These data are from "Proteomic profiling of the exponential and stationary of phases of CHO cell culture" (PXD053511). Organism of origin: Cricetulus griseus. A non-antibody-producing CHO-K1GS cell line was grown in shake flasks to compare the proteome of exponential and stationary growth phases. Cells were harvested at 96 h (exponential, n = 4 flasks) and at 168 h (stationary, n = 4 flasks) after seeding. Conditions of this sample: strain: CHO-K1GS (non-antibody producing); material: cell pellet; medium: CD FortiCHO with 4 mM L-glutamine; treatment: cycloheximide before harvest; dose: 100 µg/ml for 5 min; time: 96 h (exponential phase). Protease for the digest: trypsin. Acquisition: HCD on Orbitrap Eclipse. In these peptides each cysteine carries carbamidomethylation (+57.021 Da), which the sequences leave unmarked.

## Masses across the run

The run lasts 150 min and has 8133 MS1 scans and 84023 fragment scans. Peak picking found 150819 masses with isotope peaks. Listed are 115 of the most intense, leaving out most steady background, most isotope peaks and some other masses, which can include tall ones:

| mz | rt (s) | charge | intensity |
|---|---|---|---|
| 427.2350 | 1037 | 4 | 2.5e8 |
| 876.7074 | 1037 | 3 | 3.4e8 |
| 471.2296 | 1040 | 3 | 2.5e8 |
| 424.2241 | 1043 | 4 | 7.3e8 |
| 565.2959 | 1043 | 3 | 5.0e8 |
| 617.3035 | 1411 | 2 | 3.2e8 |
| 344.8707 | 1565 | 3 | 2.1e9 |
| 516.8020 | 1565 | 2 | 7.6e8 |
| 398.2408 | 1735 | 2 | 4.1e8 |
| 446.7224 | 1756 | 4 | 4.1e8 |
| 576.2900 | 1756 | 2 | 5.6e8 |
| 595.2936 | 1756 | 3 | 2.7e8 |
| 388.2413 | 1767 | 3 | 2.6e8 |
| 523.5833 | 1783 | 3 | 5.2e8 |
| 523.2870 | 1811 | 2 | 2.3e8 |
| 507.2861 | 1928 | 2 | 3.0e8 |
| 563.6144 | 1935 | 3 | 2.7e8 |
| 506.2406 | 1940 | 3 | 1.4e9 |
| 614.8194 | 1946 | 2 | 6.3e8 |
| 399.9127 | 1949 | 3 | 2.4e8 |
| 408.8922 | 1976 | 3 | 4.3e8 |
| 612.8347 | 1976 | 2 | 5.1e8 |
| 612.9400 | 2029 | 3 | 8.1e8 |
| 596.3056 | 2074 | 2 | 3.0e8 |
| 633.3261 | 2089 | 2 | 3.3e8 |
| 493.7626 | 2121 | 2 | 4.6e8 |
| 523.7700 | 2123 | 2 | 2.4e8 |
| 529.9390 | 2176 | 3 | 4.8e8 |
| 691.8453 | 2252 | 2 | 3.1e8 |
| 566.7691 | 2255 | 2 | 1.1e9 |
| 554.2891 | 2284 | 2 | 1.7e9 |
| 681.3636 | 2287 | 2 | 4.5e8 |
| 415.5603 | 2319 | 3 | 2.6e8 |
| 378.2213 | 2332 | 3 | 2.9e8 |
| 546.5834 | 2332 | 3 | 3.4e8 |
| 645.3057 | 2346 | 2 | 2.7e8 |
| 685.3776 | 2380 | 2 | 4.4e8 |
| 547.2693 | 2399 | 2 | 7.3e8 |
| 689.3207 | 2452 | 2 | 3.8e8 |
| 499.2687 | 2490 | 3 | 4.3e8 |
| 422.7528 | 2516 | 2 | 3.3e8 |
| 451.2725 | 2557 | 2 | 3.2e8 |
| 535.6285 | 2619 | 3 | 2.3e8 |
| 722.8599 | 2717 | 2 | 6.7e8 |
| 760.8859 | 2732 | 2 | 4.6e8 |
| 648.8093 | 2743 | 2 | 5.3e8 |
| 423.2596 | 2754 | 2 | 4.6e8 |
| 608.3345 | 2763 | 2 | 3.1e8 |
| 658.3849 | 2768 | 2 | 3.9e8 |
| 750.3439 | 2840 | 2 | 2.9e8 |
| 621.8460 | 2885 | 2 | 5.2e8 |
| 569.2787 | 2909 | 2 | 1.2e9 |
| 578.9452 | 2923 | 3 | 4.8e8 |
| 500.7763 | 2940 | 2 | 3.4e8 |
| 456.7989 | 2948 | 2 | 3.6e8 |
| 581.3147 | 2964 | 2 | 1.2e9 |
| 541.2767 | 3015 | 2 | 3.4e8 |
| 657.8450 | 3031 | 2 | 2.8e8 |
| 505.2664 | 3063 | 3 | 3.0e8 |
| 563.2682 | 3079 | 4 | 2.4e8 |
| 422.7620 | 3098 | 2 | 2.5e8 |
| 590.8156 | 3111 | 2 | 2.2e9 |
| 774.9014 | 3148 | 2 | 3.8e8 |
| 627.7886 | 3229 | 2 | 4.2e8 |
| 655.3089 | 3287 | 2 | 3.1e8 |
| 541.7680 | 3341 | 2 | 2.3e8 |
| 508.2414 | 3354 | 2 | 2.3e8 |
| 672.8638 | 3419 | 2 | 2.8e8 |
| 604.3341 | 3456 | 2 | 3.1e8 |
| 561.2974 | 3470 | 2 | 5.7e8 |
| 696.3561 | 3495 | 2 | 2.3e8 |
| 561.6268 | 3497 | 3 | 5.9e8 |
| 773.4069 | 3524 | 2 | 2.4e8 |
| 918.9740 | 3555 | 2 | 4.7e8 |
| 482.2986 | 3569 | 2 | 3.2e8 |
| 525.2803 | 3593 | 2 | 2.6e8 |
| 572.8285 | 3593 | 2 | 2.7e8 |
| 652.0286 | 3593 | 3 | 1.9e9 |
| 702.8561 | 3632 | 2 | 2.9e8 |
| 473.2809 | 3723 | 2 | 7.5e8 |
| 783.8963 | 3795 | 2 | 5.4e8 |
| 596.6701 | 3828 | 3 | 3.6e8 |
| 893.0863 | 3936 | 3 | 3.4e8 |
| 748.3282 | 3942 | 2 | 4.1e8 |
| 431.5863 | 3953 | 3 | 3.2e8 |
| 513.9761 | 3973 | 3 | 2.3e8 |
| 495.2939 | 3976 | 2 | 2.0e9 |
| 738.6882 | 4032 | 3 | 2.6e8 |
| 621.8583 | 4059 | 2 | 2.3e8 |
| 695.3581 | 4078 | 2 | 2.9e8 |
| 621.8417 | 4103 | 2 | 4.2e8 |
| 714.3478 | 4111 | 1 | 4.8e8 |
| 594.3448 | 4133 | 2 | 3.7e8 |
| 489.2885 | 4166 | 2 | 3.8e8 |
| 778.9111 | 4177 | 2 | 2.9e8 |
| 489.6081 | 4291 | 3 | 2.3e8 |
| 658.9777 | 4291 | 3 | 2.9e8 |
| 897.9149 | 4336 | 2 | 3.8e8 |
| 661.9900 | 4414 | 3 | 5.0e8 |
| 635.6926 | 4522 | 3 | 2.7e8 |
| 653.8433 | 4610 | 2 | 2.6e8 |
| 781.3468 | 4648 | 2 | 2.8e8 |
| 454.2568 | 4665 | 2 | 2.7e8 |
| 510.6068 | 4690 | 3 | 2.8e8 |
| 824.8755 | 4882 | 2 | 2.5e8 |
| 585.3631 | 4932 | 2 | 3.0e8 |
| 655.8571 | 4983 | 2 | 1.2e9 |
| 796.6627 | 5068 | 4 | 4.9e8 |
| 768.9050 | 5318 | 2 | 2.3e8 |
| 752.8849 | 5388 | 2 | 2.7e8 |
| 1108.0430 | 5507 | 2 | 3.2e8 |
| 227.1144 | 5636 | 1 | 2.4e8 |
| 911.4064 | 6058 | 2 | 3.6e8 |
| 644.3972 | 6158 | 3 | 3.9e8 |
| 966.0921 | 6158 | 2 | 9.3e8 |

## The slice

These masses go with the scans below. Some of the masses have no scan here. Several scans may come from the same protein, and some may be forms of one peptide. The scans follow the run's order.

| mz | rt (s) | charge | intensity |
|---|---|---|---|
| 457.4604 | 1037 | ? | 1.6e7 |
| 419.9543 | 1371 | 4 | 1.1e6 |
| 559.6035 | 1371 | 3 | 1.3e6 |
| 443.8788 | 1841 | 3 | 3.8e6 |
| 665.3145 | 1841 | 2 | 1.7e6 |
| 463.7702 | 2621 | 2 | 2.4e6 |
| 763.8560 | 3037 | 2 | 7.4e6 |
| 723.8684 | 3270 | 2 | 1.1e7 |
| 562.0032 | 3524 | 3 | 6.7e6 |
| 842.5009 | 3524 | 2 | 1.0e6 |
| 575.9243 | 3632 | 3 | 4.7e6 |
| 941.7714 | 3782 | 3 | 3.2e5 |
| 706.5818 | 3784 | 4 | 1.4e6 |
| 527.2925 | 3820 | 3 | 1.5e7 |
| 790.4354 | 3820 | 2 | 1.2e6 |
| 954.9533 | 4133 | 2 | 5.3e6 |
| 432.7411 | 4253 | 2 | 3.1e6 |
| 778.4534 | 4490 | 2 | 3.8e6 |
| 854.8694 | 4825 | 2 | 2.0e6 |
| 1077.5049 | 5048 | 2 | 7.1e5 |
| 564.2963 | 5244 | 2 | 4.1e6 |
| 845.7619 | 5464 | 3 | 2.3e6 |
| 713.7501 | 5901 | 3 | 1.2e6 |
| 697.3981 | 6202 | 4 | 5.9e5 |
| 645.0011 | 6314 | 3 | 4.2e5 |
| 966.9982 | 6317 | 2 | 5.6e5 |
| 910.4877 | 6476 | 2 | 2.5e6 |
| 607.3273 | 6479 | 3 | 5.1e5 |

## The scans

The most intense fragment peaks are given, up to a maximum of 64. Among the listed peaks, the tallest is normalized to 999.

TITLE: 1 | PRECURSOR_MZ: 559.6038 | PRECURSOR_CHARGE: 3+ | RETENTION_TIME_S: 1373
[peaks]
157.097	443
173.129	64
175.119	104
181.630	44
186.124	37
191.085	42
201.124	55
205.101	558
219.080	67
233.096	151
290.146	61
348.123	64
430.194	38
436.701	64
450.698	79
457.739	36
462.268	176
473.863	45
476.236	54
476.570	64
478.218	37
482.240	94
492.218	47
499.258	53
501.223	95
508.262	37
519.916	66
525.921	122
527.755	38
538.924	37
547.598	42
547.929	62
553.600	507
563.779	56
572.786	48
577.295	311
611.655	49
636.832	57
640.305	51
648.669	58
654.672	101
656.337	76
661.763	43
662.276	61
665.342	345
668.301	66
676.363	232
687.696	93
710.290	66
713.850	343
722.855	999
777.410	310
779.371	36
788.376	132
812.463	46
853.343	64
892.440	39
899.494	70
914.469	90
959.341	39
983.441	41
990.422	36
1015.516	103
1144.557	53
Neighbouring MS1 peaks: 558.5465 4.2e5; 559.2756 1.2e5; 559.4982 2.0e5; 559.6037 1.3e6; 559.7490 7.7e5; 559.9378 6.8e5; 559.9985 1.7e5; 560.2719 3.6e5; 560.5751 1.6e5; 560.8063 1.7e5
Marked peaks:
175.119  y1+ +R
462.268  y4+ +SLS
577.295  y5+ +D
676.363  y6+ +V
777.410  y7+ +T
914.469  y8+ +H
457.739  y8++
1015.516  y9+ +T
508.262  y9++
1144.557  y10+ +E
572.786  y10++
636.832  y11++ +K
665.342  y12++ +G
722.855  y13++ +D
482.240  y13+++
788.376  y14++ +M
525.921  y14+++
233.096  b2+ +TM
348.123  b3+ +D
662.276  b6+ +GKE
450.698  b8++ +TH
501.223  b9++ +T
499.258  y9-H2O++
563.779  y10-H2O++
656.337  y12-H2O++
713.850  y13-H2O++
779.371  y14-H2O++
492.218  b9-H2O++
205.101  a2+
553.600  prec-H2O+++
173.129  int(TV-CO)
186.124  int(GK)
201.124  int(TV)
430.194  int(DGKE)
Rank 1: TMDGKETHTVDSLSR [0.99]

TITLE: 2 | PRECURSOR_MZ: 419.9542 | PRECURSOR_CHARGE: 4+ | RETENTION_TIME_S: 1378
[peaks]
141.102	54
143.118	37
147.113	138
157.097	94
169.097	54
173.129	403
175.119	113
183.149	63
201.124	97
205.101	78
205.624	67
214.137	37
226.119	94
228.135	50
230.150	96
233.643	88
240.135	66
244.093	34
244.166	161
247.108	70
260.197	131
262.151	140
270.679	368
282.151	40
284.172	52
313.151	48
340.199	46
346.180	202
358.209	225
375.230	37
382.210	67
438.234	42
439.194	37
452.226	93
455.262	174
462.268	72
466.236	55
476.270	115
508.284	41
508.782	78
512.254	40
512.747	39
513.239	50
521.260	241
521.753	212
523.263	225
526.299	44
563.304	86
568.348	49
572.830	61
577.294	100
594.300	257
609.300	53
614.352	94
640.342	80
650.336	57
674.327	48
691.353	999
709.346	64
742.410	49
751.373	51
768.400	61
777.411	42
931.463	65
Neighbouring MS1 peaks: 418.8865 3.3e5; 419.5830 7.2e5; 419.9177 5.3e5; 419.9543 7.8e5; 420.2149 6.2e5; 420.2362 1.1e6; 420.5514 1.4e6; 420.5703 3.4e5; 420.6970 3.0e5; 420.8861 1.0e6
Same neutral mass as scan 1, in a different charge state and at about the same time. The peaks in common include scan 1's y1+, y4+, y5+ and y7+.
Marked peaks:
175.119  y1+ +R
262.151  y2+ +S
462.268  y4+ +SL
577.294  y5+ +D
777.411  y7+ +TV
358.209  y3-NH3+
205.101  a2+
Rank 1: TMDGKETHTVDSLSR [0.90]
Probable second peptide in the scan: TKQPIPAAYNR, charge 3, m/z 420.24; its peaks: b2+ 230.150, y3+ 452.226, b4+ 455.262, y4+ 523.263, b5+ 568.348, y5+ 594.300, y6+ 691.353

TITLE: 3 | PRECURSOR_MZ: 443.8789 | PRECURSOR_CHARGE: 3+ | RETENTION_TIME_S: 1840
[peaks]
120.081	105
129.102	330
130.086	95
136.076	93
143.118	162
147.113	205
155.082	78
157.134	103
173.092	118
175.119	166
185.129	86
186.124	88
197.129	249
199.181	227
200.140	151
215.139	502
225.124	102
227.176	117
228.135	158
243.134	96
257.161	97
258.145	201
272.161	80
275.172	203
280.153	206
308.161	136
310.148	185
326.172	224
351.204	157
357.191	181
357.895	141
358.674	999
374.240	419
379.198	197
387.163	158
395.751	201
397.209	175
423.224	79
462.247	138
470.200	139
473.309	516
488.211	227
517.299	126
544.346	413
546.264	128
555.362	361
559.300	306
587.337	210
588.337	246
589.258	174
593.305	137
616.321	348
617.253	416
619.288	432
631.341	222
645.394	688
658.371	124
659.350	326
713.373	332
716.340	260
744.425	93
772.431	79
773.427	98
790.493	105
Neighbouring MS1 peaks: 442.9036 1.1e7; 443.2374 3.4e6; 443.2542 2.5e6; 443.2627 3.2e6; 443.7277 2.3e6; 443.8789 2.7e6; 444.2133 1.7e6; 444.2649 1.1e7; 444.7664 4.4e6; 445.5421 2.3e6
Marked peaks:
175.119  y1+ +R
462.247  y3+ +WT
559.300  y4+ +P
280.153  y4++
616.321  y5+ +G
713.373  y6+ +P
357.191  y6++
387.163  b3+ +RDD
488.211  b4+ +T
617.253  b5+ +E
470.200  b4-H2O+
589.258  a5+
Rank 1: RDDTEPGPWTR [0.99]
Probable second peptide in the scan: ELTAVVQK, charge 2, m/z 444.26; its peaks: y1+ 147.113, b2+ 243.134, y2+ 275.172, y3+ 374.240, y4+ 473.309, y5+ 544.346, y6+ 645.394

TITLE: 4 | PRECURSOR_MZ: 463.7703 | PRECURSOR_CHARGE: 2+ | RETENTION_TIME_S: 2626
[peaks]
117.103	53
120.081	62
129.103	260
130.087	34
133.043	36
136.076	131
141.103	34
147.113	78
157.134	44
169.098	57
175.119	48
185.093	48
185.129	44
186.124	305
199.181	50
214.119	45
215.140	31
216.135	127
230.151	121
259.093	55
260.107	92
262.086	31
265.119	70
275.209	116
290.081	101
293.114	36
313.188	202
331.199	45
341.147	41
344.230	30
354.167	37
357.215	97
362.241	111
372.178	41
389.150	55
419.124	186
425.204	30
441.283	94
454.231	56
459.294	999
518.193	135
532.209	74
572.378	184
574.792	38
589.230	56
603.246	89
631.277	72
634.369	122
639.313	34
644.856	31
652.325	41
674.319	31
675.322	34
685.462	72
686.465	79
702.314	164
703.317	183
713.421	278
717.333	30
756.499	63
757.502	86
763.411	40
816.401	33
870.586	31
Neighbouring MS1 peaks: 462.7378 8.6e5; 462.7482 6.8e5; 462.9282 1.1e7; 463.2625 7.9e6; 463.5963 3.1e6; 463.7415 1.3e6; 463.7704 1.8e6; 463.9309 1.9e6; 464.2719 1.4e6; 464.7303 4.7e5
Marked peaks:
147.113  y1+ +K
713.421  y6+
357.215  y6++
214.119  b2+ +NV
129.103  y1-H2O+
130.087  y1-NH3+
763.411  b7-NH3+
186.124  a2+
Rank 1: NVPENLLK [0.50]
Probable second peptide in the scan: VCEEIAIIPSKK, charge 3, m/z 462.93; its peaks: b2+ 260.107, y2+ 275.209, y3+ 362.241, b3+ 389.150, y4+ 459.294, b4+ 518.193, y5+ 572.378, b5+ 631.277, y6+ 685.462, b6+ 702.314, y7+ 756.499

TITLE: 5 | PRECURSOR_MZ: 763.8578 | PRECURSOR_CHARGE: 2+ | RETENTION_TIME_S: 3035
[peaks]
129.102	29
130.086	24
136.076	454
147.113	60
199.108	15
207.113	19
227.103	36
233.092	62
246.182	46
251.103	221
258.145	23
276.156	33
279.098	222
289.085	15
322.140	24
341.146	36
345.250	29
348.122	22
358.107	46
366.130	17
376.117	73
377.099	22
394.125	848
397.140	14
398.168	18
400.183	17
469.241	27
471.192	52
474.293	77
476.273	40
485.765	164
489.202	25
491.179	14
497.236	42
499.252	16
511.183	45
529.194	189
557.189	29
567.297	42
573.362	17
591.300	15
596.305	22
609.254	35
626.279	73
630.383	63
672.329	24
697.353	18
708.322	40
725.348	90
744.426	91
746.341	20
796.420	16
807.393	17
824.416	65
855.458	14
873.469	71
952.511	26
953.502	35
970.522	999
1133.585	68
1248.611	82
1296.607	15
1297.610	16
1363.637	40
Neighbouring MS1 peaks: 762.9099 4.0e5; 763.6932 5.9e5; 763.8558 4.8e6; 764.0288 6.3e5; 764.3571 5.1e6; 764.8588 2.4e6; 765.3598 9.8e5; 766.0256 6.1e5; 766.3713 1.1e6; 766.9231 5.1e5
Marked peaks:
147.113  y1+ +K
246.182  y2+ +V
345.250  y3+ +V
474.293  y4+ +E
573.362  y5+ +V
630.383  y6+ +G
744.426  y7+ +N
873.469  y8+ +E
970.522  y9+ +P
485.765  y9++
1133.585  y10+ +Y
567.297  y10++
1248.611  y11+ +D
1363.637  y12+ +D
279.098  b2+ +YD
394.125  b3+ +D
557.189  b4+ +Y
129.102  y1-H2O+
130.086  y1-NH3+
855.458  y8-H2O+
952.511  y9-H2O+
953.502  y9-NH3+
376.117  b3-H2O+
251.103  a2+
366.130  a3+
529.194  a4+
199.108  int(PE-CO)
227.103  int(PE)
341.146  int(PEN)
398.168  int(PENG)
400.183  int(ENGV)
491.179  int(DDYP)
497.236  int(PENGV)
626.279  int(PENGVE)
136.076  immonium Y
Rank 1: YDDYPENGVEVVK [0.99]

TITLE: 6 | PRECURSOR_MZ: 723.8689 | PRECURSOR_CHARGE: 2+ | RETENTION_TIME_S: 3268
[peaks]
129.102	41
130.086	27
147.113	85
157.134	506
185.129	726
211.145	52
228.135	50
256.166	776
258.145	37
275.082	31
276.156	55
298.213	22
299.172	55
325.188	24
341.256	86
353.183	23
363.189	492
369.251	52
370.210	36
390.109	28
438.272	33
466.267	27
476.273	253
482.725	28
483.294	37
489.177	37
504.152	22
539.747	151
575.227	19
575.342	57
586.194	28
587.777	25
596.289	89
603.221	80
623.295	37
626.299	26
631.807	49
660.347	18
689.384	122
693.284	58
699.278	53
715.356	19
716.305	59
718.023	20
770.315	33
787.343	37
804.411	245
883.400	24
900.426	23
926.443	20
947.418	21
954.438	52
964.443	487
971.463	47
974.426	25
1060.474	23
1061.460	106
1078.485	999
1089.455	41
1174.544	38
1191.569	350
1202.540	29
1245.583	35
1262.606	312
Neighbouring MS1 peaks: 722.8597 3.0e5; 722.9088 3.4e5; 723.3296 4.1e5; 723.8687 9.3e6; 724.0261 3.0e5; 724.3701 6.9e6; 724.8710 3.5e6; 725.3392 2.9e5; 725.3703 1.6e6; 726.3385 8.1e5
Marked peaks:
147.113  y1+ +K
276.156  y2+ +E
363.189  y3+ +S
476.273  y4+ +I
575.342  y5+ +V
689.384  y6+ +N
804.411  y7+ +D
964.443  y8+ +C
482.725  y8++
1078.485  y9+ +N
539.747  y9++
1191.569  y10+ +L
596.289  y10++
1262.606  y11+ +A
631.807  y11++
185.129  b2+ +AL
256.166  b3+ +A
369.251  b4+ +L
483.294  b5+ +N
971.463  b9+
129.102  y1-H2O+
130.086  y1-NH3+
258.145  y2-H2O+
947.418  y8-NH3+
1060.474  y9-H2O+
1061.460  y9-NH3+
1174.544  y10-NH3+
587.777  y10-NH3++
1245.583  y11-NH3+
623.295  y11-NH3++
466.267  b5-NH3+
626.299  b6-NH3+
954.438  b9-NH3+
157.134  a2+
341.256  a4+
715.356  prec-NH3++
228.135  int(LN)
275.082  int(NC)
298.213  int(LAL)
299.172  int(ALN)
390.109  int(NCD)
489.177  int(CDNV)
504.152  int(NCDN)
Rank 1: ALALNCDNVISEK [0.99]

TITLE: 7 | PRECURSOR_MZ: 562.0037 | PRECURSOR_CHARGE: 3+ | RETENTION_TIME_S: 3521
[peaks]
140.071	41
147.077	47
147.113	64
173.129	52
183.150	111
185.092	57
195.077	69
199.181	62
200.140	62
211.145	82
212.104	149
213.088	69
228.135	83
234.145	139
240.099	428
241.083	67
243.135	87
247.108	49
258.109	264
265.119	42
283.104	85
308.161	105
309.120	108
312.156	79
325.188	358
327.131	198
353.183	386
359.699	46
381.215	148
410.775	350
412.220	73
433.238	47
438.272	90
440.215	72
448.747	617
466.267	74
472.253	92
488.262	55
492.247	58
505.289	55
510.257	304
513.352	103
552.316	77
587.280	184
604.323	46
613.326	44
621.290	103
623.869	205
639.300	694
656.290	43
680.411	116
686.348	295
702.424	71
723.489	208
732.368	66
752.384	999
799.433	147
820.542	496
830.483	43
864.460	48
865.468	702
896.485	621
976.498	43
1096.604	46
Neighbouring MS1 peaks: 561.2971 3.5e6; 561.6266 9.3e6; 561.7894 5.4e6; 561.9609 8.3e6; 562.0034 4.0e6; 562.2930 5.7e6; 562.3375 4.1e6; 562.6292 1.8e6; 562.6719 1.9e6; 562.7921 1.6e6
Marked peaks:
147.113  y1+ +K
513.352  y4+ +PLR
723.489  y6+ +PL
820.542  y7+ +P
410.775  y7++
623.869  y12++
680.411  y13++ +I
212.104  b2+ +NP
325.188  b3+ +L
438.272  b4+ +I
552.316  b6+ +GG
864.460  b9+ +PSQ
200.140  y3-NH3++
195.077  b2-NH3+
308.161  b3-NH3+
228.135  int(IGG)
Rank 1: NPLIGGPSQPPLPLRK [0.99]
Probable second peptide in the scan: ETNLESLPLVDTHSK, charge 3, m/z 561.63; its peaks: y2+ 234.145, y4+ 472.253, y5+ 587.280, y6+ 686.348, y7+ 799.433, y8+ 896.485, y10+ 1096.604

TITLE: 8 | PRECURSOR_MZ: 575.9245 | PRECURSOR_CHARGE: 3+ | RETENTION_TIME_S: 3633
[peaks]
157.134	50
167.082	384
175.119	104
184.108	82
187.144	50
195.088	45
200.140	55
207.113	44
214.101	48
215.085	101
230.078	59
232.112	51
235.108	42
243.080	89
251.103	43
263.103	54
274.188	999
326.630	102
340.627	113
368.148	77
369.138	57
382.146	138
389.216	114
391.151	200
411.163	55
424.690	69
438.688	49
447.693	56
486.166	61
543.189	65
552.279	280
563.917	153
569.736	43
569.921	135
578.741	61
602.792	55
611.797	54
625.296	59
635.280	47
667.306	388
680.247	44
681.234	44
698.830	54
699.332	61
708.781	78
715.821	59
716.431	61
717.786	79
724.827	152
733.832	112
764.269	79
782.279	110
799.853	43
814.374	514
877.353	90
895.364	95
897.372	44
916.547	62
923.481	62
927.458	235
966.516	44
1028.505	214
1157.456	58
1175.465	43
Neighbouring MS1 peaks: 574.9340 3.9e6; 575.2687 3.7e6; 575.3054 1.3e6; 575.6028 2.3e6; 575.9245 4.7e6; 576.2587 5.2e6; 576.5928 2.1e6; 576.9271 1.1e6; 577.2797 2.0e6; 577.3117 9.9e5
Marked peaks:
175.119  y1+ +R
274.188  y2+ +V
389.216  y3+ +D
552.279  y4+ +Y
667.306  y5+ +D
814.374  y6+ +F
927.458  y7+ +L
1028.505  y8+ +T
611.797  y10++ +GH
733.832  y12++ +ED
602.792  y10-H2O++
724.827  y12-H2O++
243.080  b2-NH3+
486.166  b4-H2O+
543.189  b5-H2O+
680.247  b6-H2O+
681.234  b6-NH3+
340.627  b6-H2O++
782.279  b7-NH3+
391.151  b7-H2O++
895.364  b8-NH3+
447.693  b8-H2O++
1157.456  b10-NH3+
578.741  b10-H2O++
717.786  b12-H2O++
232.112  a2+
569.921  prec-H2O+++
195.088  int(GH)
235.108  int(FD-CO)
263.103  int(FD)
411.163  int(DGHT)
Rank 1: QMEDGHTLFDYDVR [0.99]

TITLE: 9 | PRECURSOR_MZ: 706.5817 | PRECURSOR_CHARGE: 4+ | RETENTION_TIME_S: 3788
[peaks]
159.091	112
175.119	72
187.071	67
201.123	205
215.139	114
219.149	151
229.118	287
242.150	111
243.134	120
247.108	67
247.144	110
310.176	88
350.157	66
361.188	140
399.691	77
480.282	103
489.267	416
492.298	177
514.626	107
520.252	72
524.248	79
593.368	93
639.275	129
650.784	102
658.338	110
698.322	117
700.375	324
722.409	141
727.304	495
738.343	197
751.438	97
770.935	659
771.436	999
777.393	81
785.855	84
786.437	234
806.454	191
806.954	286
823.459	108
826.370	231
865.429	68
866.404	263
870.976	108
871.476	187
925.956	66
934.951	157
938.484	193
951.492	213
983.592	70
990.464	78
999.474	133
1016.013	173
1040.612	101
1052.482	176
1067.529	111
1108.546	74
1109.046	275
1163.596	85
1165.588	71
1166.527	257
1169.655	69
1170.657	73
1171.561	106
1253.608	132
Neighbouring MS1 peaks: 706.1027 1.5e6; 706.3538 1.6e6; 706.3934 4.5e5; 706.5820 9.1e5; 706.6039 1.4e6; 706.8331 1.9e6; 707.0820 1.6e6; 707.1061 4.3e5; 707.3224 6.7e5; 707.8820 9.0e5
Marked peaks:
310.176  y2+ +YK
480.282  y4+ +GL
593.368  y5+ +L
722.409  y6+ +E
823.459  y7+ +T
938.484  y8+ +D
1067.529  y9+ +E
1253.608  y10+ +W
934.951  y16++
999.474  y17++ +E
727.304  b8+
826.370  b9+ +V
785.855  b16++
990.464  y17-H2O++
159.091  immonium W
Rank 1: SSTHGEGAVEGDDKTVWEDTELGLYK [0.90]
Probable second peptide in the scan: FVNWQVDGEYR, charge 2, m/z 706.84; its peaks: y1+ 175.119, b2+ 247.144, b3+ 361.188, y4+ 524.248, y5+ 639.275, y6+ 738.343, y7+ 866.404, y8+ 1052.482, y9+ 1166.527

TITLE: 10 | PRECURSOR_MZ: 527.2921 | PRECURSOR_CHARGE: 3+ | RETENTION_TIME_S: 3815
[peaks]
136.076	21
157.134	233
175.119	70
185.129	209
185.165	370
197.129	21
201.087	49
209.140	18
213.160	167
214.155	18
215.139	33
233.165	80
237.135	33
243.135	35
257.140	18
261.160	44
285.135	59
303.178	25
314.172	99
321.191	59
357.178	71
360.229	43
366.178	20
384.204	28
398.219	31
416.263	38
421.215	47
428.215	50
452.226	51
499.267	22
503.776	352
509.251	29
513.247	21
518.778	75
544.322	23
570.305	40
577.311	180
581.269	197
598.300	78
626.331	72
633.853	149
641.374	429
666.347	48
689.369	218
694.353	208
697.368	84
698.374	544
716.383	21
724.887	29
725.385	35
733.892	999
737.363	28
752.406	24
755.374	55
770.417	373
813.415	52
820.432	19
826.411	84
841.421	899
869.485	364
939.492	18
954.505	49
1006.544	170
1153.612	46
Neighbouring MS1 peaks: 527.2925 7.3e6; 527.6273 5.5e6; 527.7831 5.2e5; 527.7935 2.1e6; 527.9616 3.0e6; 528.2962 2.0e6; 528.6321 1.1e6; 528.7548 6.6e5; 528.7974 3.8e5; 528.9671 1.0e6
Marked peaks:
175.119  y1+ +R
303.178  y2+ +Q
416.263  y3+ +L
544.322  y4+ +Q
641.374  y5+ +P
321.191  y5++
770.417  y6+ +E
869.485  y7+ +V
1006.544  y8+ +H
503.776  y8++
1153.612  y9+ +F
577.311  y9++
633.853  y10++ +L
698.374  y11++ +E
733.892  y12++ +A
185.129  b2+ +IA
314.172  b3+ +E
939.492  b8+
518.778  b9++ +P
752.406  y6-H2O+
689.369  y11-H2O++
724.887  y12-H2O++
725.385  y12-NH3++
157.134  a2+
201.087  int(AE)
209.140  int(HV-CO)
215.139  int(EL-CO)
233.165  int(LF-CO)
237.135  int(HV)
243.135  int(EL)
257.140  int(FH-CO)
261.160  int(LF)
285.135  int(FH)
366.178  int(HVE)
384.204  int(FHV)
398.219  int(LFH)
513.247  int(FHVE)
Rank 1: IAELFHVEPQLQR [0.99]

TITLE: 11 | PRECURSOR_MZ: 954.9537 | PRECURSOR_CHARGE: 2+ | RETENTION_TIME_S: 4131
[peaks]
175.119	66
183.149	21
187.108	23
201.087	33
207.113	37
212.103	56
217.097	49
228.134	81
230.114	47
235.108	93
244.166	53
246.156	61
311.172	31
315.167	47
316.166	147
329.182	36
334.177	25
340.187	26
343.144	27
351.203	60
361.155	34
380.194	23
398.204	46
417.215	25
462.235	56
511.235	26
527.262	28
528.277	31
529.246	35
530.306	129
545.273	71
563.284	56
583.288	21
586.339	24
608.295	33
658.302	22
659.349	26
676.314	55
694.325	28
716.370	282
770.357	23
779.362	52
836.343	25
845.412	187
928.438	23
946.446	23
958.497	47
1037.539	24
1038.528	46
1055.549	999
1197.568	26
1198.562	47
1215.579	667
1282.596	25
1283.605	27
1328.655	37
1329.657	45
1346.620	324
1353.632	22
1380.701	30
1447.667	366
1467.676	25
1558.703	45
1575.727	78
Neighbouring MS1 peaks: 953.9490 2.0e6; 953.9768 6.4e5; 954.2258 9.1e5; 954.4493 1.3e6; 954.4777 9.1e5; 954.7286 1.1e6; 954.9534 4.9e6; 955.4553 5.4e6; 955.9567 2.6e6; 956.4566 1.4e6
Marked peaks:
175.119  y1+ +R
246.156  y2+ +A
530.306  y5+ +GNI
659.349  y6+ +E
716.370  y7+ +G
845.412  y8+ +E
958.497  y9+ +I
1055.549  y10+ +P
528.277  y10++
1215.579  y11+ +C
608.295  y11++
1346.620  y12+ +M
1447.667  y13+ +T
1575.727  y14+ +Q
235.108  b2+ +FS
334.177  b3+ +V
462.235  b4+ +Q
563.284  b5+ +T
694.325  b6+ +M
1037.539  y10-H2O+
1038.528  y10-NH3+
1197.568  y11-H2O+
1198.562  y11-NH3+
1558.703  y14-NH3+
779.362  y14-H2O++
217.097  b2-H2O+
316.166  b3-H2O+
545.273  b5-H2O+
676.314  b6-H2O+
836.343  b7-H2O+
207.113  a2+
946.446  prec-NH3++
187.108  int(SV)
212.103  int(QT-H2O)
228.134  int(VQ)
230.114  int(QT)
311.172  int(VQT-H2O)
315.167  int(SVQ)
329.182  int(VQT)
340.187  int(PIE)
343.144  int(QTM-H2O)
361.155  int(QTM)
Rank 1: FSVQTMCPIEGEGNIAR [0.99]

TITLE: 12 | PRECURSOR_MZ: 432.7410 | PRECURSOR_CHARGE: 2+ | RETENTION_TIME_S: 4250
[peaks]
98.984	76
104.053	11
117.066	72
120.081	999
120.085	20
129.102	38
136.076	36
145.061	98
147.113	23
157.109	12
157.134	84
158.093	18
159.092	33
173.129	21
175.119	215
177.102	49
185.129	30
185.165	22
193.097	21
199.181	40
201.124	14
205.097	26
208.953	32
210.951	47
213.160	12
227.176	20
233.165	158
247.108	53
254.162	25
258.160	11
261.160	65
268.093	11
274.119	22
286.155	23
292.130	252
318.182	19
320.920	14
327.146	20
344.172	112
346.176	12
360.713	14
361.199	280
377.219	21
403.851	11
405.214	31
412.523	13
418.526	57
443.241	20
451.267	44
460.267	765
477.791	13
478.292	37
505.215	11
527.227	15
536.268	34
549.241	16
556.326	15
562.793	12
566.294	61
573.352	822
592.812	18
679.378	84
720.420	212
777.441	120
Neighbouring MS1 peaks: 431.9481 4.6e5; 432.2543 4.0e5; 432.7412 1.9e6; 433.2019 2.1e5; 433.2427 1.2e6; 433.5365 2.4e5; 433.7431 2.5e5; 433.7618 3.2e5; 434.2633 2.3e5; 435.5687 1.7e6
Marked peaks:
175.119  y1+ +R
361.199  y2+ +W
460.267  y3+ +V
573.352  y4+ +L
720.420  y5+ +F
360.713  y5++
777.441  y6+ +G
145.061  b2+ +SG
292.130  b3+ +F
405.214  b4+ +L
157.109  y1-H2O+
158.093  y1-NH3+
344.172  y2-NH3+
443.241  y3-NH3+
556.326  y4-NH3+
274.119  b3-H2O+
117.066  a2+
377.219  a4+
177.102  int(GF-CO)
185.165  int(LV-CO)
205.097  int(GF)
213.160  int(LV)
233.165  int(FL-CO)
258.160  int(VW-CO)
261.160  int(FL)
286.155  int(VW)
318.182  int(GFL)
120.081  immonium F
159.092  immonium W
Rank 1: SGFLVWR [0.99]

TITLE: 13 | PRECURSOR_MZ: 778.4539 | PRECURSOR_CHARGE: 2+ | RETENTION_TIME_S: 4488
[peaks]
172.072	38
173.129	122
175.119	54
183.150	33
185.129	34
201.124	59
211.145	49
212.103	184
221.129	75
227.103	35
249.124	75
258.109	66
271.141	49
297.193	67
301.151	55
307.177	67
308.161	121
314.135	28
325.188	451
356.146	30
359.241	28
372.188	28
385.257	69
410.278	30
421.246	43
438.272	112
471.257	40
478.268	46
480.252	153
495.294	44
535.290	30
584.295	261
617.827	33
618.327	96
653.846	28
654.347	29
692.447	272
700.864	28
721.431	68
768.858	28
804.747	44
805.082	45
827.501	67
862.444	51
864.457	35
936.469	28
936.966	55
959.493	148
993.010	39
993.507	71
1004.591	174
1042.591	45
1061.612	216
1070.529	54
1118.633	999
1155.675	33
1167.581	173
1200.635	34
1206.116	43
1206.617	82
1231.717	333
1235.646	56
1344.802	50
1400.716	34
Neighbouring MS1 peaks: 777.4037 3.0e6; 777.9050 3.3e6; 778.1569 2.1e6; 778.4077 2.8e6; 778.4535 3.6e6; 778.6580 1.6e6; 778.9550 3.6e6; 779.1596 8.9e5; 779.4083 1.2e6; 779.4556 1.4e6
Against scan 7, the neutral mass is about 128.10 Da lighter. Shared peaks include that scan's b2+, b3+, b4+ and b9+. Shifted by that mass: that scan's y4+ to 385.257 (y3+ here), y7+ to 692.447 (y6+ here).
Marked peaks:
175.119  y1+ +R
385.257  y3+ +PL
692.447  y6+ +PPL
1004.591  y9+ +PSQ
1061.612  y10+ +G
1118.633  y11+ +G
1231.717  y12+ +I
1344.802  y13+ +L
721.431  y14++ +P
212.103  b2+ +NP
325.188  b3+ +L
438.272  b4+ +I
495.294  b5+ +G
864.457  b9+
307.177  b3-H2O+
308.161  b3-NH3+
421.246  b4-NH3+
478.268  b5-NH3+
535.290  b6-NH3+
297.193  a3+
410.278  a4+
183.150  int(PL-CO)
211.145  int(PL)
Rank 1: NPLIGGPSQPPLPLR [0.99]
Probable second peptide in the scan: SLGNVINPDTIINGGKDPSKEPPYGADALR, charge 4, m/z 777.91; its peaks: b2+ 201.124, y3+ 359.241, b4+ 372.188, b5+ 471.257, y8+ 862.444, y9+ 959.493, y13+ 1400.716

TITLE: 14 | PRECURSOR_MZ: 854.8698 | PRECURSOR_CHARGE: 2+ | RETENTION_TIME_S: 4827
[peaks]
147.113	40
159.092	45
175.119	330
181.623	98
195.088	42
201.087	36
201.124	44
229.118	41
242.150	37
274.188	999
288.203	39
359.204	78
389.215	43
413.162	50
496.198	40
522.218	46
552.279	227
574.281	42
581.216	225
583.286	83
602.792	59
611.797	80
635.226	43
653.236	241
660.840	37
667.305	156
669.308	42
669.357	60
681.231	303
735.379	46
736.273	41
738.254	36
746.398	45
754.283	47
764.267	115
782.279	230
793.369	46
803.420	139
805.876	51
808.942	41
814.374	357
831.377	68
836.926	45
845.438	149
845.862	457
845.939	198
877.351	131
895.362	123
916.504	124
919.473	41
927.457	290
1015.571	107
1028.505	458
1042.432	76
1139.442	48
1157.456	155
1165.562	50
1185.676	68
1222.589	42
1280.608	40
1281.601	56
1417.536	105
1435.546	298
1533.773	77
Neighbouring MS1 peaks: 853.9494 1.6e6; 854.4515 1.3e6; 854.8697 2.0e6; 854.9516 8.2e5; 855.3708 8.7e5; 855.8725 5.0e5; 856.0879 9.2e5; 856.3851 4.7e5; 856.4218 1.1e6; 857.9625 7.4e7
Compared with scan 8, this peptide measures about 17.03 Da lighter. Shared peaks include scan 8's y2+, y3+, y4+, y5+, y6+, y7+, y8+ and y10++.
Marked peaks:
175.119  y1+ +R
274.188  y2+ +V
389.215  y3+ +D
552.279  y4+ +Y
667.305  y5+ +D
814.374  y6+ +F
927.457  y7+ +L
1028.505  y8+ +T
1165.562  y9+ +H
583.286  y9++
1222.589  y10+ +G
611.797  y10++
669.308  y11++ +D
681.231  b6+
782.279  b7+ +T
895.362  b8+ +L
1042.432  b9+ +F
1157.456  b10+ +D
1435.546  b12+ +YD
574.281  y9-H2O++
602.792  y10-H2O++
764.267  b7-H2O+
877.351  b8-H2O+
1139.442  b10-H2O+
1417.536  b12-H2O+
653.236  a6+
754.283  a7+
845.862  prec-H2O++
195.088  int(GH)
Rank 1: (-17.03)-QMEDGHTLFDYDVR [0.99]

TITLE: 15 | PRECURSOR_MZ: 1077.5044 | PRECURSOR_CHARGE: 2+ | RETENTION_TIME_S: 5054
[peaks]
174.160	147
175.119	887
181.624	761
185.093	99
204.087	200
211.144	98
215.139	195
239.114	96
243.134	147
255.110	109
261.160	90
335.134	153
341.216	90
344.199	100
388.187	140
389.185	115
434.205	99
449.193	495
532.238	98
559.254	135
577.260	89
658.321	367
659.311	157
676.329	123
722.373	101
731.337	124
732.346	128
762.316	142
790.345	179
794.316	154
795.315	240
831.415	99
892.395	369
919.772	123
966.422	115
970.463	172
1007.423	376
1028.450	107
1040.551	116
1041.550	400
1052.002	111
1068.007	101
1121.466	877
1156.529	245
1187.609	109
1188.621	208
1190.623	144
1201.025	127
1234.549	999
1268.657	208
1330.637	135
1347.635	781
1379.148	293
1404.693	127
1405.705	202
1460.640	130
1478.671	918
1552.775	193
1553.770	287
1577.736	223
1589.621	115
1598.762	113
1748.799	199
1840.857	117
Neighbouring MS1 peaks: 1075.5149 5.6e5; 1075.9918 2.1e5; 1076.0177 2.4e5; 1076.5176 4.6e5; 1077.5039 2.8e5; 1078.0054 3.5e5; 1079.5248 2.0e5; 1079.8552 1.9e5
Marked peaks:
175.119  y1+ +R
449.193  y3+ +NC
892.395  y7+
1007.423  y8+ +D
1121.466  y9+ +N
1234.549  y10+ +L
1347.635  y11+ +L
1478.671  y12+ +M
1577.736  y13+ +V
1748.799  y15+ +GN
243.134  b2+ +EL
577.260  b5+ +YGN
676.329  b6+ +V
388.187  b3-H2O+
559.254  b5-H2O+
658.321  b6-H2O+
659.311  b6-NH3+
790.345  b7-NH3+
215.139  a2+
335.134  int(YGN)
341.216  int(LLN)
344.199  int(VML)
434.205  int(YGNV)
Rank 1: ELYGNVMLLNDSQLDNCR [0.99]

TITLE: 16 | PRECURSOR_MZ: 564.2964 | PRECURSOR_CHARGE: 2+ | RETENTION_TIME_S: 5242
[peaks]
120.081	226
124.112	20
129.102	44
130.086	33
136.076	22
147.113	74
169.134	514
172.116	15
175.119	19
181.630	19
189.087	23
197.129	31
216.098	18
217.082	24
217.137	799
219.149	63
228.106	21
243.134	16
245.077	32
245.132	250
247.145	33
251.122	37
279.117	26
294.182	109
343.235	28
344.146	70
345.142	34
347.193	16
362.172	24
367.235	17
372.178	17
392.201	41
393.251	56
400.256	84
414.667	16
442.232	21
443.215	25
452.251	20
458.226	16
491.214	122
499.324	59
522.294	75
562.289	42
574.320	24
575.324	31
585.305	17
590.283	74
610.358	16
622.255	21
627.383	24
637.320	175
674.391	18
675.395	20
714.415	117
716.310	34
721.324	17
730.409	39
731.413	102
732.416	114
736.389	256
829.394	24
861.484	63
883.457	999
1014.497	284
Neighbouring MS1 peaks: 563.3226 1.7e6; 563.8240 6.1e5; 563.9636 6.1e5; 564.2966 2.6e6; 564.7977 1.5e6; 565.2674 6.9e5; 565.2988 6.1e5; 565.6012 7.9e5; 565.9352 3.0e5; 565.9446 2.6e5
Marked peaks:
147.113  y1+ +K
294.182  y2+ +F
393.251  y3+ +V
522.294  y4+ +E
637.320  y5+ +D
736.389  y6+ +V
883.457  y7+ +F
442.232  y7++
1014.497  y8+ +M
245.132  b2+ +IM
392.201  b3+ +F
129.102  y1-H2O+
130.086  y1-NH3+
217.137  a2+
219.149  int(FV-CO)
245.077  int(DE)
247.145  int(FV)
251.122  int(MF-CO)
279.117  int(MF)
344.146  int(VDE)
362.172  int(FVD)
443.215  int(VDEV)
491.214  int(FVDE)
120.081  immonium F
Rank 1: IMFVDEVFK [0.99]
Probable second peptide in the scan: SEQLEELFSQVGPVK, charge 3, m/z 563.96; its peaks: b2+ 217.082, y3+ 343.235, b3+ 345.142, y4+ 400.256, b4+ 458.226, y5+ 499.324, y6+ 627.383, y7+ 714.415, b6+ 716.310, b7+ 829.394, y8+ 861.484

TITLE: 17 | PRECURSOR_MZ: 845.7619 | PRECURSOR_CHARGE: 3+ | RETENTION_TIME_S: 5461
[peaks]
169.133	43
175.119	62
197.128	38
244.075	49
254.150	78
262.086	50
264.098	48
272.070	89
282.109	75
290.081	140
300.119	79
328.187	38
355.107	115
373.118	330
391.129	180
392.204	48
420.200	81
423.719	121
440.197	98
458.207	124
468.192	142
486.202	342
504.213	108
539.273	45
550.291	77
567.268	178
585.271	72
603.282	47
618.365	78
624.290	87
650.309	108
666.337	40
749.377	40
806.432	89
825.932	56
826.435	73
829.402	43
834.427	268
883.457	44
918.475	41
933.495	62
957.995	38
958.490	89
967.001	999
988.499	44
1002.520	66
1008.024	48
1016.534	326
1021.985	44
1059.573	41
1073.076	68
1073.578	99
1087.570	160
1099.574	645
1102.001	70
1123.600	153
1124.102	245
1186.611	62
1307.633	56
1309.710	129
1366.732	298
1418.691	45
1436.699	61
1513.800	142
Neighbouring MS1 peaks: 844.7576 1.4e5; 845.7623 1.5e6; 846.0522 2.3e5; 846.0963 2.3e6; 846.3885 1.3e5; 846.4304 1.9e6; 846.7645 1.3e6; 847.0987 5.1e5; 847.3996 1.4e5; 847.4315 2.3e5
Marked peaks:
175.119  y1+ +R
650.309  y5+
749.377  y6+ +V
423.719  y7++ +P
1002.520  y9+ +GV
1099.574  y10+ +P
550.291  y10++
1309.710  y12+ +PI
1366.732  y13+ +G
1513.800  y14+ +F
825.932  y15++ +H
918.475  y17++ +AN
967.001  y18++ +P
1016.534  y19++ +V
1073.076  y20++ +I
1123.600  y21++ +T
290.081  b2+ +EC
391.129  b3+ +T
504.213  b4+ +I
603.282  b5+ +V
585.271  b10++
1436.699  b13+ +GPI
829.402  y7-NH3+
957.995  y18-H2O++
958.490  y18-NH3++
1008.024  y19-NH3++
272.070  b2-H2O+
373.118  b3-H2O+
486.202  b4-H2O+
1418.691  b13-H2O+
262.086  a2+
169.133  int(VP-CO)
197.128  int(VP)
254.150  int(PGV)
420.200  int(PANH)
567.268  int(PANHF)
624.290  int(PANHFG)
826.435  y15++ isotope
1073.578  y20++ isotope
1124.102  y21++ isotope
Rank 1: ECTIVPANHFGPIPGVPVGTMWR [0.99]

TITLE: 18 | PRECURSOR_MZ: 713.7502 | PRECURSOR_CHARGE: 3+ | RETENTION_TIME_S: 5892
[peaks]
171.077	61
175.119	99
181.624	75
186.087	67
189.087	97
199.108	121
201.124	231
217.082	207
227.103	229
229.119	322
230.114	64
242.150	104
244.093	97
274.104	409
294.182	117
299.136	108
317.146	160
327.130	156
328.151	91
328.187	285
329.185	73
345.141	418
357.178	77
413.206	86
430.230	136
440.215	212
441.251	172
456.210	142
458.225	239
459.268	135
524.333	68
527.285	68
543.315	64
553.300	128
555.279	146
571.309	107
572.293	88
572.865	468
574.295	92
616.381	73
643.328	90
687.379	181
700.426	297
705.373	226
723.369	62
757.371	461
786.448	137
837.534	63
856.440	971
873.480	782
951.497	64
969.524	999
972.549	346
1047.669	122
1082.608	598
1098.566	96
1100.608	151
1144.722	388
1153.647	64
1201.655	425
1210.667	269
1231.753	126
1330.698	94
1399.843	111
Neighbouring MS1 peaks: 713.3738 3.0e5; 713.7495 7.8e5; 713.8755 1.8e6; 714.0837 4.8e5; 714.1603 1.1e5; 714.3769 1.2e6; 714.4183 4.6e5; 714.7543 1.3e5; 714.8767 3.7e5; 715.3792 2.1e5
Marked peaks:
175.119  y1+ +R
524.333  y4+ +VLH
837.534  y7+ +SLL
1047.669  y9+ +PI
1144.722  y10+ +P
572.865  y10++
1231.753  y11+ +S
616.381  y11++
1399.843  y13+ +PA
700.426  y13++
229.119  b2+ +DI
328.187  b3+ +V
723.369  b7-NH3+
201.124  a2+
Rank 1: DIVINANPASPPISLLVLHR [0.90]

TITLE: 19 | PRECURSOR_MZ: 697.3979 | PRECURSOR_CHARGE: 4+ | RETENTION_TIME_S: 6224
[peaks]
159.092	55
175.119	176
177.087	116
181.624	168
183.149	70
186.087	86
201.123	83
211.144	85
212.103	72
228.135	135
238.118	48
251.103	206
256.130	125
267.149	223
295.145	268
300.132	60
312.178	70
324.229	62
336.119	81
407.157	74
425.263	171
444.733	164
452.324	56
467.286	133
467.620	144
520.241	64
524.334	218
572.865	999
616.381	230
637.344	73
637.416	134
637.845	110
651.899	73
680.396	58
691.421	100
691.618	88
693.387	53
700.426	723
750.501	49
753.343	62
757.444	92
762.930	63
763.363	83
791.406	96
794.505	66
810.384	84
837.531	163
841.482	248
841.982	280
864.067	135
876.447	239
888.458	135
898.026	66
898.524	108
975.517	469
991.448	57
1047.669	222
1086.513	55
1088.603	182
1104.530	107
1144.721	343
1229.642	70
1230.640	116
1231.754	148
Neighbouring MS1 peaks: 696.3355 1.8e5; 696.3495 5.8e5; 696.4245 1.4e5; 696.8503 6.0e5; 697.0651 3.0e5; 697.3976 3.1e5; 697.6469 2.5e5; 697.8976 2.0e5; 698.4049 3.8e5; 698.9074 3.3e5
Relative to scan 18, the neutral mass is about 647.33 Da heavier. The peaks in common include scan 18's y4+, y7+, y9+, y10+, y10++, y11+, y11++ and y13++. Shifted by that mass: scan 18's b2+ to 876.447 (b8+ here), b3+ to 975.517 (b9+ here).
Marked peaks:
175.119  y1+ +R
312.178  y2+ +H
425.263  y3+ +L
524.334  y4+ +V
637.416  y5+ +L
750.501  y6+ +L
837.531  y7+ +S
1047.669  y9+ +PI
1144.721  y10+ +P
572.865  y10++
1231.754  y11+ +S
616.381  y11++
651.899  y12++ +A
700.426  y13++ +P
467.286  y13+++
757.444  y14++ +N
336.119  b3+ +DYG
407.157  b4+ +A
520.241  b5+ +L
763.363  b7+ +KD
876.447  b8+ +I
975.517  b9+ +V
1088.603  b10+ +I
637.344  b12++ +NA
691.421  y13-H2O++
841.482  y16-NH3++
251.103  a2+
183.149  int(PI-CO)
186.087  int(NA)
201.123  int(IS)
211.144  int(PI)
212.103  int(NP)
228.135  int(IN)
238.118  int(PAS-H2O)
256.130  int(PAS)
300.132  int(NAN)
467.620  y13+++ isotope
637.845  b12++ isotope
841.982  y16-NH3++ isotope
Rank 1: DYGALKDIVINANPASPPISLLVLHR [0.99]

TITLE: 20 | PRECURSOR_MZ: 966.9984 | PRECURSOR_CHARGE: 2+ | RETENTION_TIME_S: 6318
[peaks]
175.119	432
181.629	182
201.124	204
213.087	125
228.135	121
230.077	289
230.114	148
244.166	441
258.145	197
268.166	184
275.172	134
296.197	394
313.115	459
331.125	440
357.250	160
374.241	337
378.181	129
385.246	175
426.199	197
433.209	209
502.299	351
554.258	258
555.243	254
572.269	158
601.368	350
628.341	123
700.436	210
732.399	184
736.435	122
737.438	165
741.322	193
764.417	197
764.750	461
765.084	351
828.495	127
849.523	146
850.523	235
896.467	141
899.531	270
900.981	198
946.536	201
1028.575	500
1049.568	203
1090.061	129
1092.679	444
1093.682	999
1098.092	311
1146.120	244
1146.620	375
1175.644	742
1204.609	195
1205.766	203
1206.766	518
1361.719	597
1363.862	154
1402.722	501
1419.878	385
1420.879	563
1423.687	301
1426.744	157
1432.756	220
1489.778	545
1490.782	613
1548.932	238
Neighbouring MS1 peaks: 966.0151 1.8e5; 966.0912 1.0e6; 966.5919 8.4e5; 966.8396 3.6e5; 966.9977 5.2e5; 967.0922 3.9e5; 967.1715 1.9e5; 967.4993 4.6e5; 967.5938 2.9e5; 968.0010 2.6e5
Marked peaks:
275.172  y2+ +QK
374.241  y3+ +V
502.299  y4+ +Q
601.368  y5+ +V
700.436  y6+ +V
828.495  y7+ +Q
899.531  y8+ +A
1028.575  y9+ +E
1175.644  y10+ +F
1361.719  y11+ +W
1432.756  y12+ +A
1489.778  y13+ +G
230.077  b2+ +DN
331.125  b3+ +T
572.269  b6+ +LGA
258.145  y2-NH3+
313.115  b3-H2O+
426.199  b4-H2O+
554.258  b6-H2O+
555.243  b6-NH3+
741.322  b7-NH3+
1490.782  y13+ isotope
Rank 1: DNTLGAWFEAQVVQVQK [0.99]
Probable second peptide in the scan: VTIAQGGVLPNIQAVLLPK, charge 2, m/z 966.09; its peaks: b2+ 201.124, y2+ 244.166, y3+ 357.250, b4+ 385.246, y10+ 1092.679, y11+ 1205.766

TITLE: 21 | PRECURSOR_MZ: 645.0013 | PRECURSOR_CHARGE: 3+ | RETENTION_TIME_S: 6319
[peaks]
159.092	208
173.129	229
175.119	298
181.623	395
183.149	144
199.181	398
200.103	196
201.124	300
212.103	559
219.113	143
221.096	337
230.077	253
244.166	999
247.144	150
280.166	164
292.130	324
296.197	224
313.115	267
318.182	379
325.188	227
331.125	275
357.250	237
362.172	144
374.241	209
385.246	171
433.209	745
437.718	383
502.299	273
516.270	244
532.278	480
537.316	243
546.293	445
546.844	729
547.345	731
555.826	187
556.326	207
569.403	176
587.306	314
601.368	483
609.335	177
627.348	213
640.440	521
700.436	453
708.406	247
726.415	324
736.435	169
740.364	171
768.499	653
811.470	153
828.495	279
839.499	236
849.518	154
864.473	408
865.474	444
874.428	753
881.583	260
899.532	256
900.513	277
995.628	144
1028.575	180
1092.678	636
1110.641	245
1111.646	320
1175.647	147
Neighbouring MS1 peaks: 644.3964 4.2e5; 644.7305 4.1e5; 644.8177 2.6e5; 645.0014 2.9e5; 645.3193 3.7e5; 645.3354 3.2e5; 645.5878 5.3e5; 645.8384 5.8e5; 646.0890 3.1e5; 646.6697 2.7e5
Same neutral mass as scan 20, at another charge and at about the same time. Shared peaks include that scan's y3+, y4+, y5+, y6+, y7+, y8+, y9+ and y10+.
Marked peaks:
374.241  y3+ +VQK
502.299  y4+ +Q
601.368  y5+ +V
700.436  y6+ +V
828.495  y7+ +Q
899.532  y8+ +A
1028.575  y9+ +E
1175.647  y10+ +F
230.077  b2+ +DN
331.125  b3+ +T
811.470  y7-NH3+
313.115  b3-H2O+
159.092  immonium W
Rank 1: DNTLGAWFEAQVVQVQK [0.99]
Probable second peptide in the scan: VTIAQGGVLPNIQAVLLPK, charge 3, m/z 644.40; its peaks: b2+ 201.124, y2+ 244.166, y3+ 357.250, b4+ 385.246, y5+ 569.403, b7+ 627.348, y6+ 640.440, b8+ 726.415, y7+ 768.499, b9+ 839.499, y8+ 881.583, y9+ 995.628, y10+ 1092.678

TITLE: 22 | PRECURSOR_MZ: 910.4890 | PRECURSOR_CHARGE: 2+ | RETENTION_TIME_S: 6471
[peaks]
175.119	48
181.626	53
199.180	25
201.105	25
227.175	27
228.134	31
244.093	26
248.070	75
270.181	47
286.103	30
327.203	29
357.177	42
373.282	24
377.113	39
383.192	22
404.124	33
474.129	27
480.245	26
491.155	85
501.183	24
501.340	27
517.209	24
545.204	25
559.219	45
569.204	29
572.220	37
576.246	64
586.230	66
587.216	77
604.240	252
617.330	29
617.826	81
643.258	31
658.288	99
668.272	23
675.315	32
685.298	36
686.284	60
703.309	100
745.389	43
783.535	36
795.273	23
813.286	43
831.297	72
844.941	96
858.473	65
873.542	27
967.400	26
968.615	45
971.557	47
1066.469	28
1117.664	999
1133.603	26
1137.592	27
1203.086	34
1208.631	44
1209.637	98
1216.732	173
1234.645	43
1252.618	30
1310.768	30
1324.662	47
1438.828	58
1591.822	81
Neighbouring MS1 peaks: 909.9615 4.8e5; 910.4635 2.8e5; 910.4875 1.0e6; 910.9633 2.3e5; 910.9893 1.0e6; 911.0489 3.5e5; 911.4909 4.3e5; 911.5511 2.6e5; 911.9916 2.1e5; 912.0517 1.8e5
Marked peaks:
373.282  y3+ +LLK
501.340  y4+ +Q
873.542  y8+
1117.664  y10+ +PF
1216.732  y11+ +V
248.070  b2+ +SC
377.113  b3+ +E
491.155  b4+ +N
604.240  b5+ +L
703.309  b6+ +V
474.129  b4-NH3+
586.230  b5-H2O+
587.216  b5-NH3+
685.298  b6-H2O+
686.284  b6-NH3+
576.246  a5+
675.315  a6+
199.180  int(LL-CO)
227.175  int(LL)
228.134  int(NL)
244.093  int(EN)
327.203  int(NLV)
357.177  int(ENL)
404.124  int(CEN)
517.209  int(CENL)
617.330  int(PFSTAL)
Rank 1: SCENLVPFSTALQLLK [0.99]

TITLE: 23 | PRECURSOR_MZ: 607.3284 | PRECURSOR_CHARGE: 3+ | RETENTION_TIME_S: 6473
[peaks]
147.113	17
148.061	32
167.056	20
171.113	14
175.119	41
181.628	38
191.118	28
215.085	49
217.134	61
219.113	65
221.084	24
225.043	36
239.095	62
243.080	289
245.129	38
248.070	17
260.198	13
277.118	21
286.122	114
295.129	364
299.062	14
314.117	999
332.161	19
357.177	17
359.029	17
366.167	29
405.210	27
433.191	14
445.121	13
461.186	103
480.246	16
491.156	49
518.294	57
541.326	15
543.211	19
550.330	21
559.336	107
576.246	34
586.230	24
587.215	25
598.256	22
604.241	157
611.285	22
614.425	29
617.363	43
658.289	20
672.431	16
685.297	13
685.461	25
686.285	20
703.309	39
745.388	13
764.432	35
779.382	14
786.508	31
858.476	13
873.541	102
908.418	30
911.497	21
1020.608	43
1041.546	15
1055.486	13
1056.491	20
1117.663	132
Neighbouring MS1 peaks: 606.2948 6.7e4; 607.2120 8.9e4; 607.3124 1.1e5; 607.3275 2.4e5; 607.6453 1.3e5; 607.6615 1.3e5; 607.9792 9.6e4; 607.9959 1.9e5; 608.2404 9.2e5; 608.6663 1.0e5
Same neutral mass as scan 22, in a different charge state and at about the same time. The peaks in common include scan 22's b2+, b4+, b5+, b6+, y8+ and y10+.
Marked peaks:
147.113  y1+ +K
260.198  y2+ +L
614.425  y5+ +LQL
685.461  y6+ +A
786.508  y7+ +T
873.541  y8+ +S
1020.608  y9+ +F
1117.663  y10+ +P
559.336  y10++
248.070  b2+ +SC
491.156  b4+ +EN
604.241  b5+ +L
703.309  b6+ +V
550.330  y10-H2O++
586.230  b5-H2O+
587.215  b5-NH3+
685.297  b6-H2O+
686.285  b6-NH3+
576.246  a5+
332.161  int(PFS)
357.177  int(ENL)
Rank 1: SCENLVPFSTALQLLK [0.99]
Probable second peptide in the scan: MPPAVDPAEFFVLTER, charge 3, m/z 606.98; its peaks: y1+ 175.119, y3+ 405.210, y4+ 518.294, b6+ 611.285, y5+ 617.363, y6+ 764.432, b8+ 779.382, b9+ 908.418, y7+ 911.497, b10+ 1055.486

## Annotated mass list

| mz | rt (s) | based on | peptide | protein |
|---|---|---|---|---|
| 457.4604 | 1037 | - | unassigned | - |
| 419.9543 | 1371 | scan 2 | TMDGKETHTVDSLSR | E3 ubiquitin-protein ligase UHRF (A0A061I1Z0) |
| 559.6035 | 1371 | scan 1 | TMDGKETHTVDSLSR | E3 ubiquitin-protein ligase UHRF (A0A061I1Z0) |
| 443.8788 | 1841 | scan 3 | RDDTEPGPWTR | E3 ubiquitin-protein ligase UHRF (A0A061I1Z0) |
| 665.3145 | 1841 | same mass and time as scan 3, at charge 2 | RDDTEPGPWTR | E3 ubiquitin-protein ligase UHRF (A0A061I1Z0) |
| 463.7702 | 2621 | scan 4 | NVPENLLK (uncertain) | AIMP2, if the peptide is right |
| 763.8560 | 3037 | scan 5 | YDDYPENGVEVVK | E3 ubiquitin-protein ligase UHRF (A0A061I1Z0) |
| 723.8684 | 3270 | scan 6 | ALALNCDNVISEK | E3 ubiquitin-protein ligase UHRF (A0A061I1Z0) |
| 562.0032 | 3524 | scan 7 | NPLIGGPSQPPLPLRK | E3 ubiquitin-protein ligase UHRF (A0A061I1Z0) |
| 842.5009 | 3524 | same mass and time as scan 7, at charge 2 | NPLIGGPSQPPLPLRK | E3 ubiquitin-protein ligase UHRF (A0A061I1Z0) |
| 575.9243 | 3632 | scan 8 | QMEDGHTLFDYDVR | E3 ubiquitin-protein ligase UHRF (A0A061I1Z0) |
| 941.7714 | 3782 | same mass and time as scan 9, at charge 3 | SSTHGEGAVEGDDKTVWEDTELGLYK | E3 ubiquitin-protein ligase UHRF (A0A061I1Z0) |
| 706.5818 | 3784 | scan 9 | SSTHGEGAVEGDDKTVWEDTELGLYK | E3 ubiquitin-protein ligase UHRF (A0A061I1Z0) |
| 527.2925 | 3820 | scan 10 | IAELFHVEPQLQR | E3 ubiquitin-protein ligase UHRF (A0A061I1Z0) |
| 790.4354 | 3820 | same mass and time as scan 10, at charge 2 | IAELFHVEPQLQR | E3 ubiquitin-protein ligase UHRF (A0A061I1Z0) |
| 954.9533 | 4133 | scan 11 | FSVQTMCPIEGEGNIAR | AIMP2 |
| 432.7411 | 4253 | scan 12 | SGFLVWR | E3 ubiquitin-protein ligase UHRF (A0A061I1Z0) |
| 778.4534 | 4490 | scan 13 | NPLIGGPSQPPLPLR | E3 ubiquitin-protein ligase UHRF (A0A061I1Z0) |
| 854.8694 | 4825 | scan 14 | (-17.03)-QMEDGHTLFDYDVR | E3 ubiquitin-protein ligase UHRF (A0A061I1Z0) |
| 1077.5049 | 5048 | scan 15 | ELYGNVMLLNDSQLDNCR | E3 ubiquitin-protein ligase UHRF (A0A061I1Z0) |
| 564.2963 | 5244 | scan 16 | IMFVDEVFK | E3 ubiquitin-protein ligase UHRF (A0A061I1Z0) |
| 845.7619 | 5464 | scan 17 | ECTIVPANHFGPIPGVPVGTMWR | E3 ubiquitin-protein ligase UHRF (A0A061I1Z0) |
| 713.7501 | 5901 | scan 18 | DIVINANPASPPISLLVLHR | AIMP2 |
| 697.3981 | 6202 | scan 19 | DYGALKDIVINANPASPPISLLVLHR | AIMP2 |
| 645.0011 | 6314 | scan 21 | DNTLGAWFEAQVVQVQK | E3 ubiquitin-protein ligase UHRF (A0A061I1Z0) |
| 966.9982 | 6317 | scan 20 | DNTLGAWFEAQVVQVQK | E3 ubiquitin-protein ligase UHRF (A0A061I1Z0) |
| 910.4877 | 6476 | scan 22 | SCENLVPFSTALQLLK | AIMP2 |
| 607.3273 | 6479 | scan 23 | SCENLVPFSTALQLLK | AIMP2 |

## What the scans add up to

- Scans 1, 2, 3, 5, 6, 7, 8, 9, 10, 12, 13, 14, 15, 16, 17, 20 and 21: 14 peptides of E3 ubiquitin-protein ligase UHRF (H671_5g15174, A0A061I1Z0). These scans cover residues 18-32, 43-55, 62-75, 118-143, 152-168, 195-207, 261-287, 295-310, 425-447, 548-560, 611-617 and 622-632 of its 1620 residues.
- Scans 11, 18, 19, 22 and 23: 4 peptides of Aminoacyl tRNA synthase complex-interacting multifunctional protein 2 (AIMP2, Q9WVM7). These scans cover residues 115-140, 199-215 and 305-320 of its 320 residues. Scan 4 may belong here too.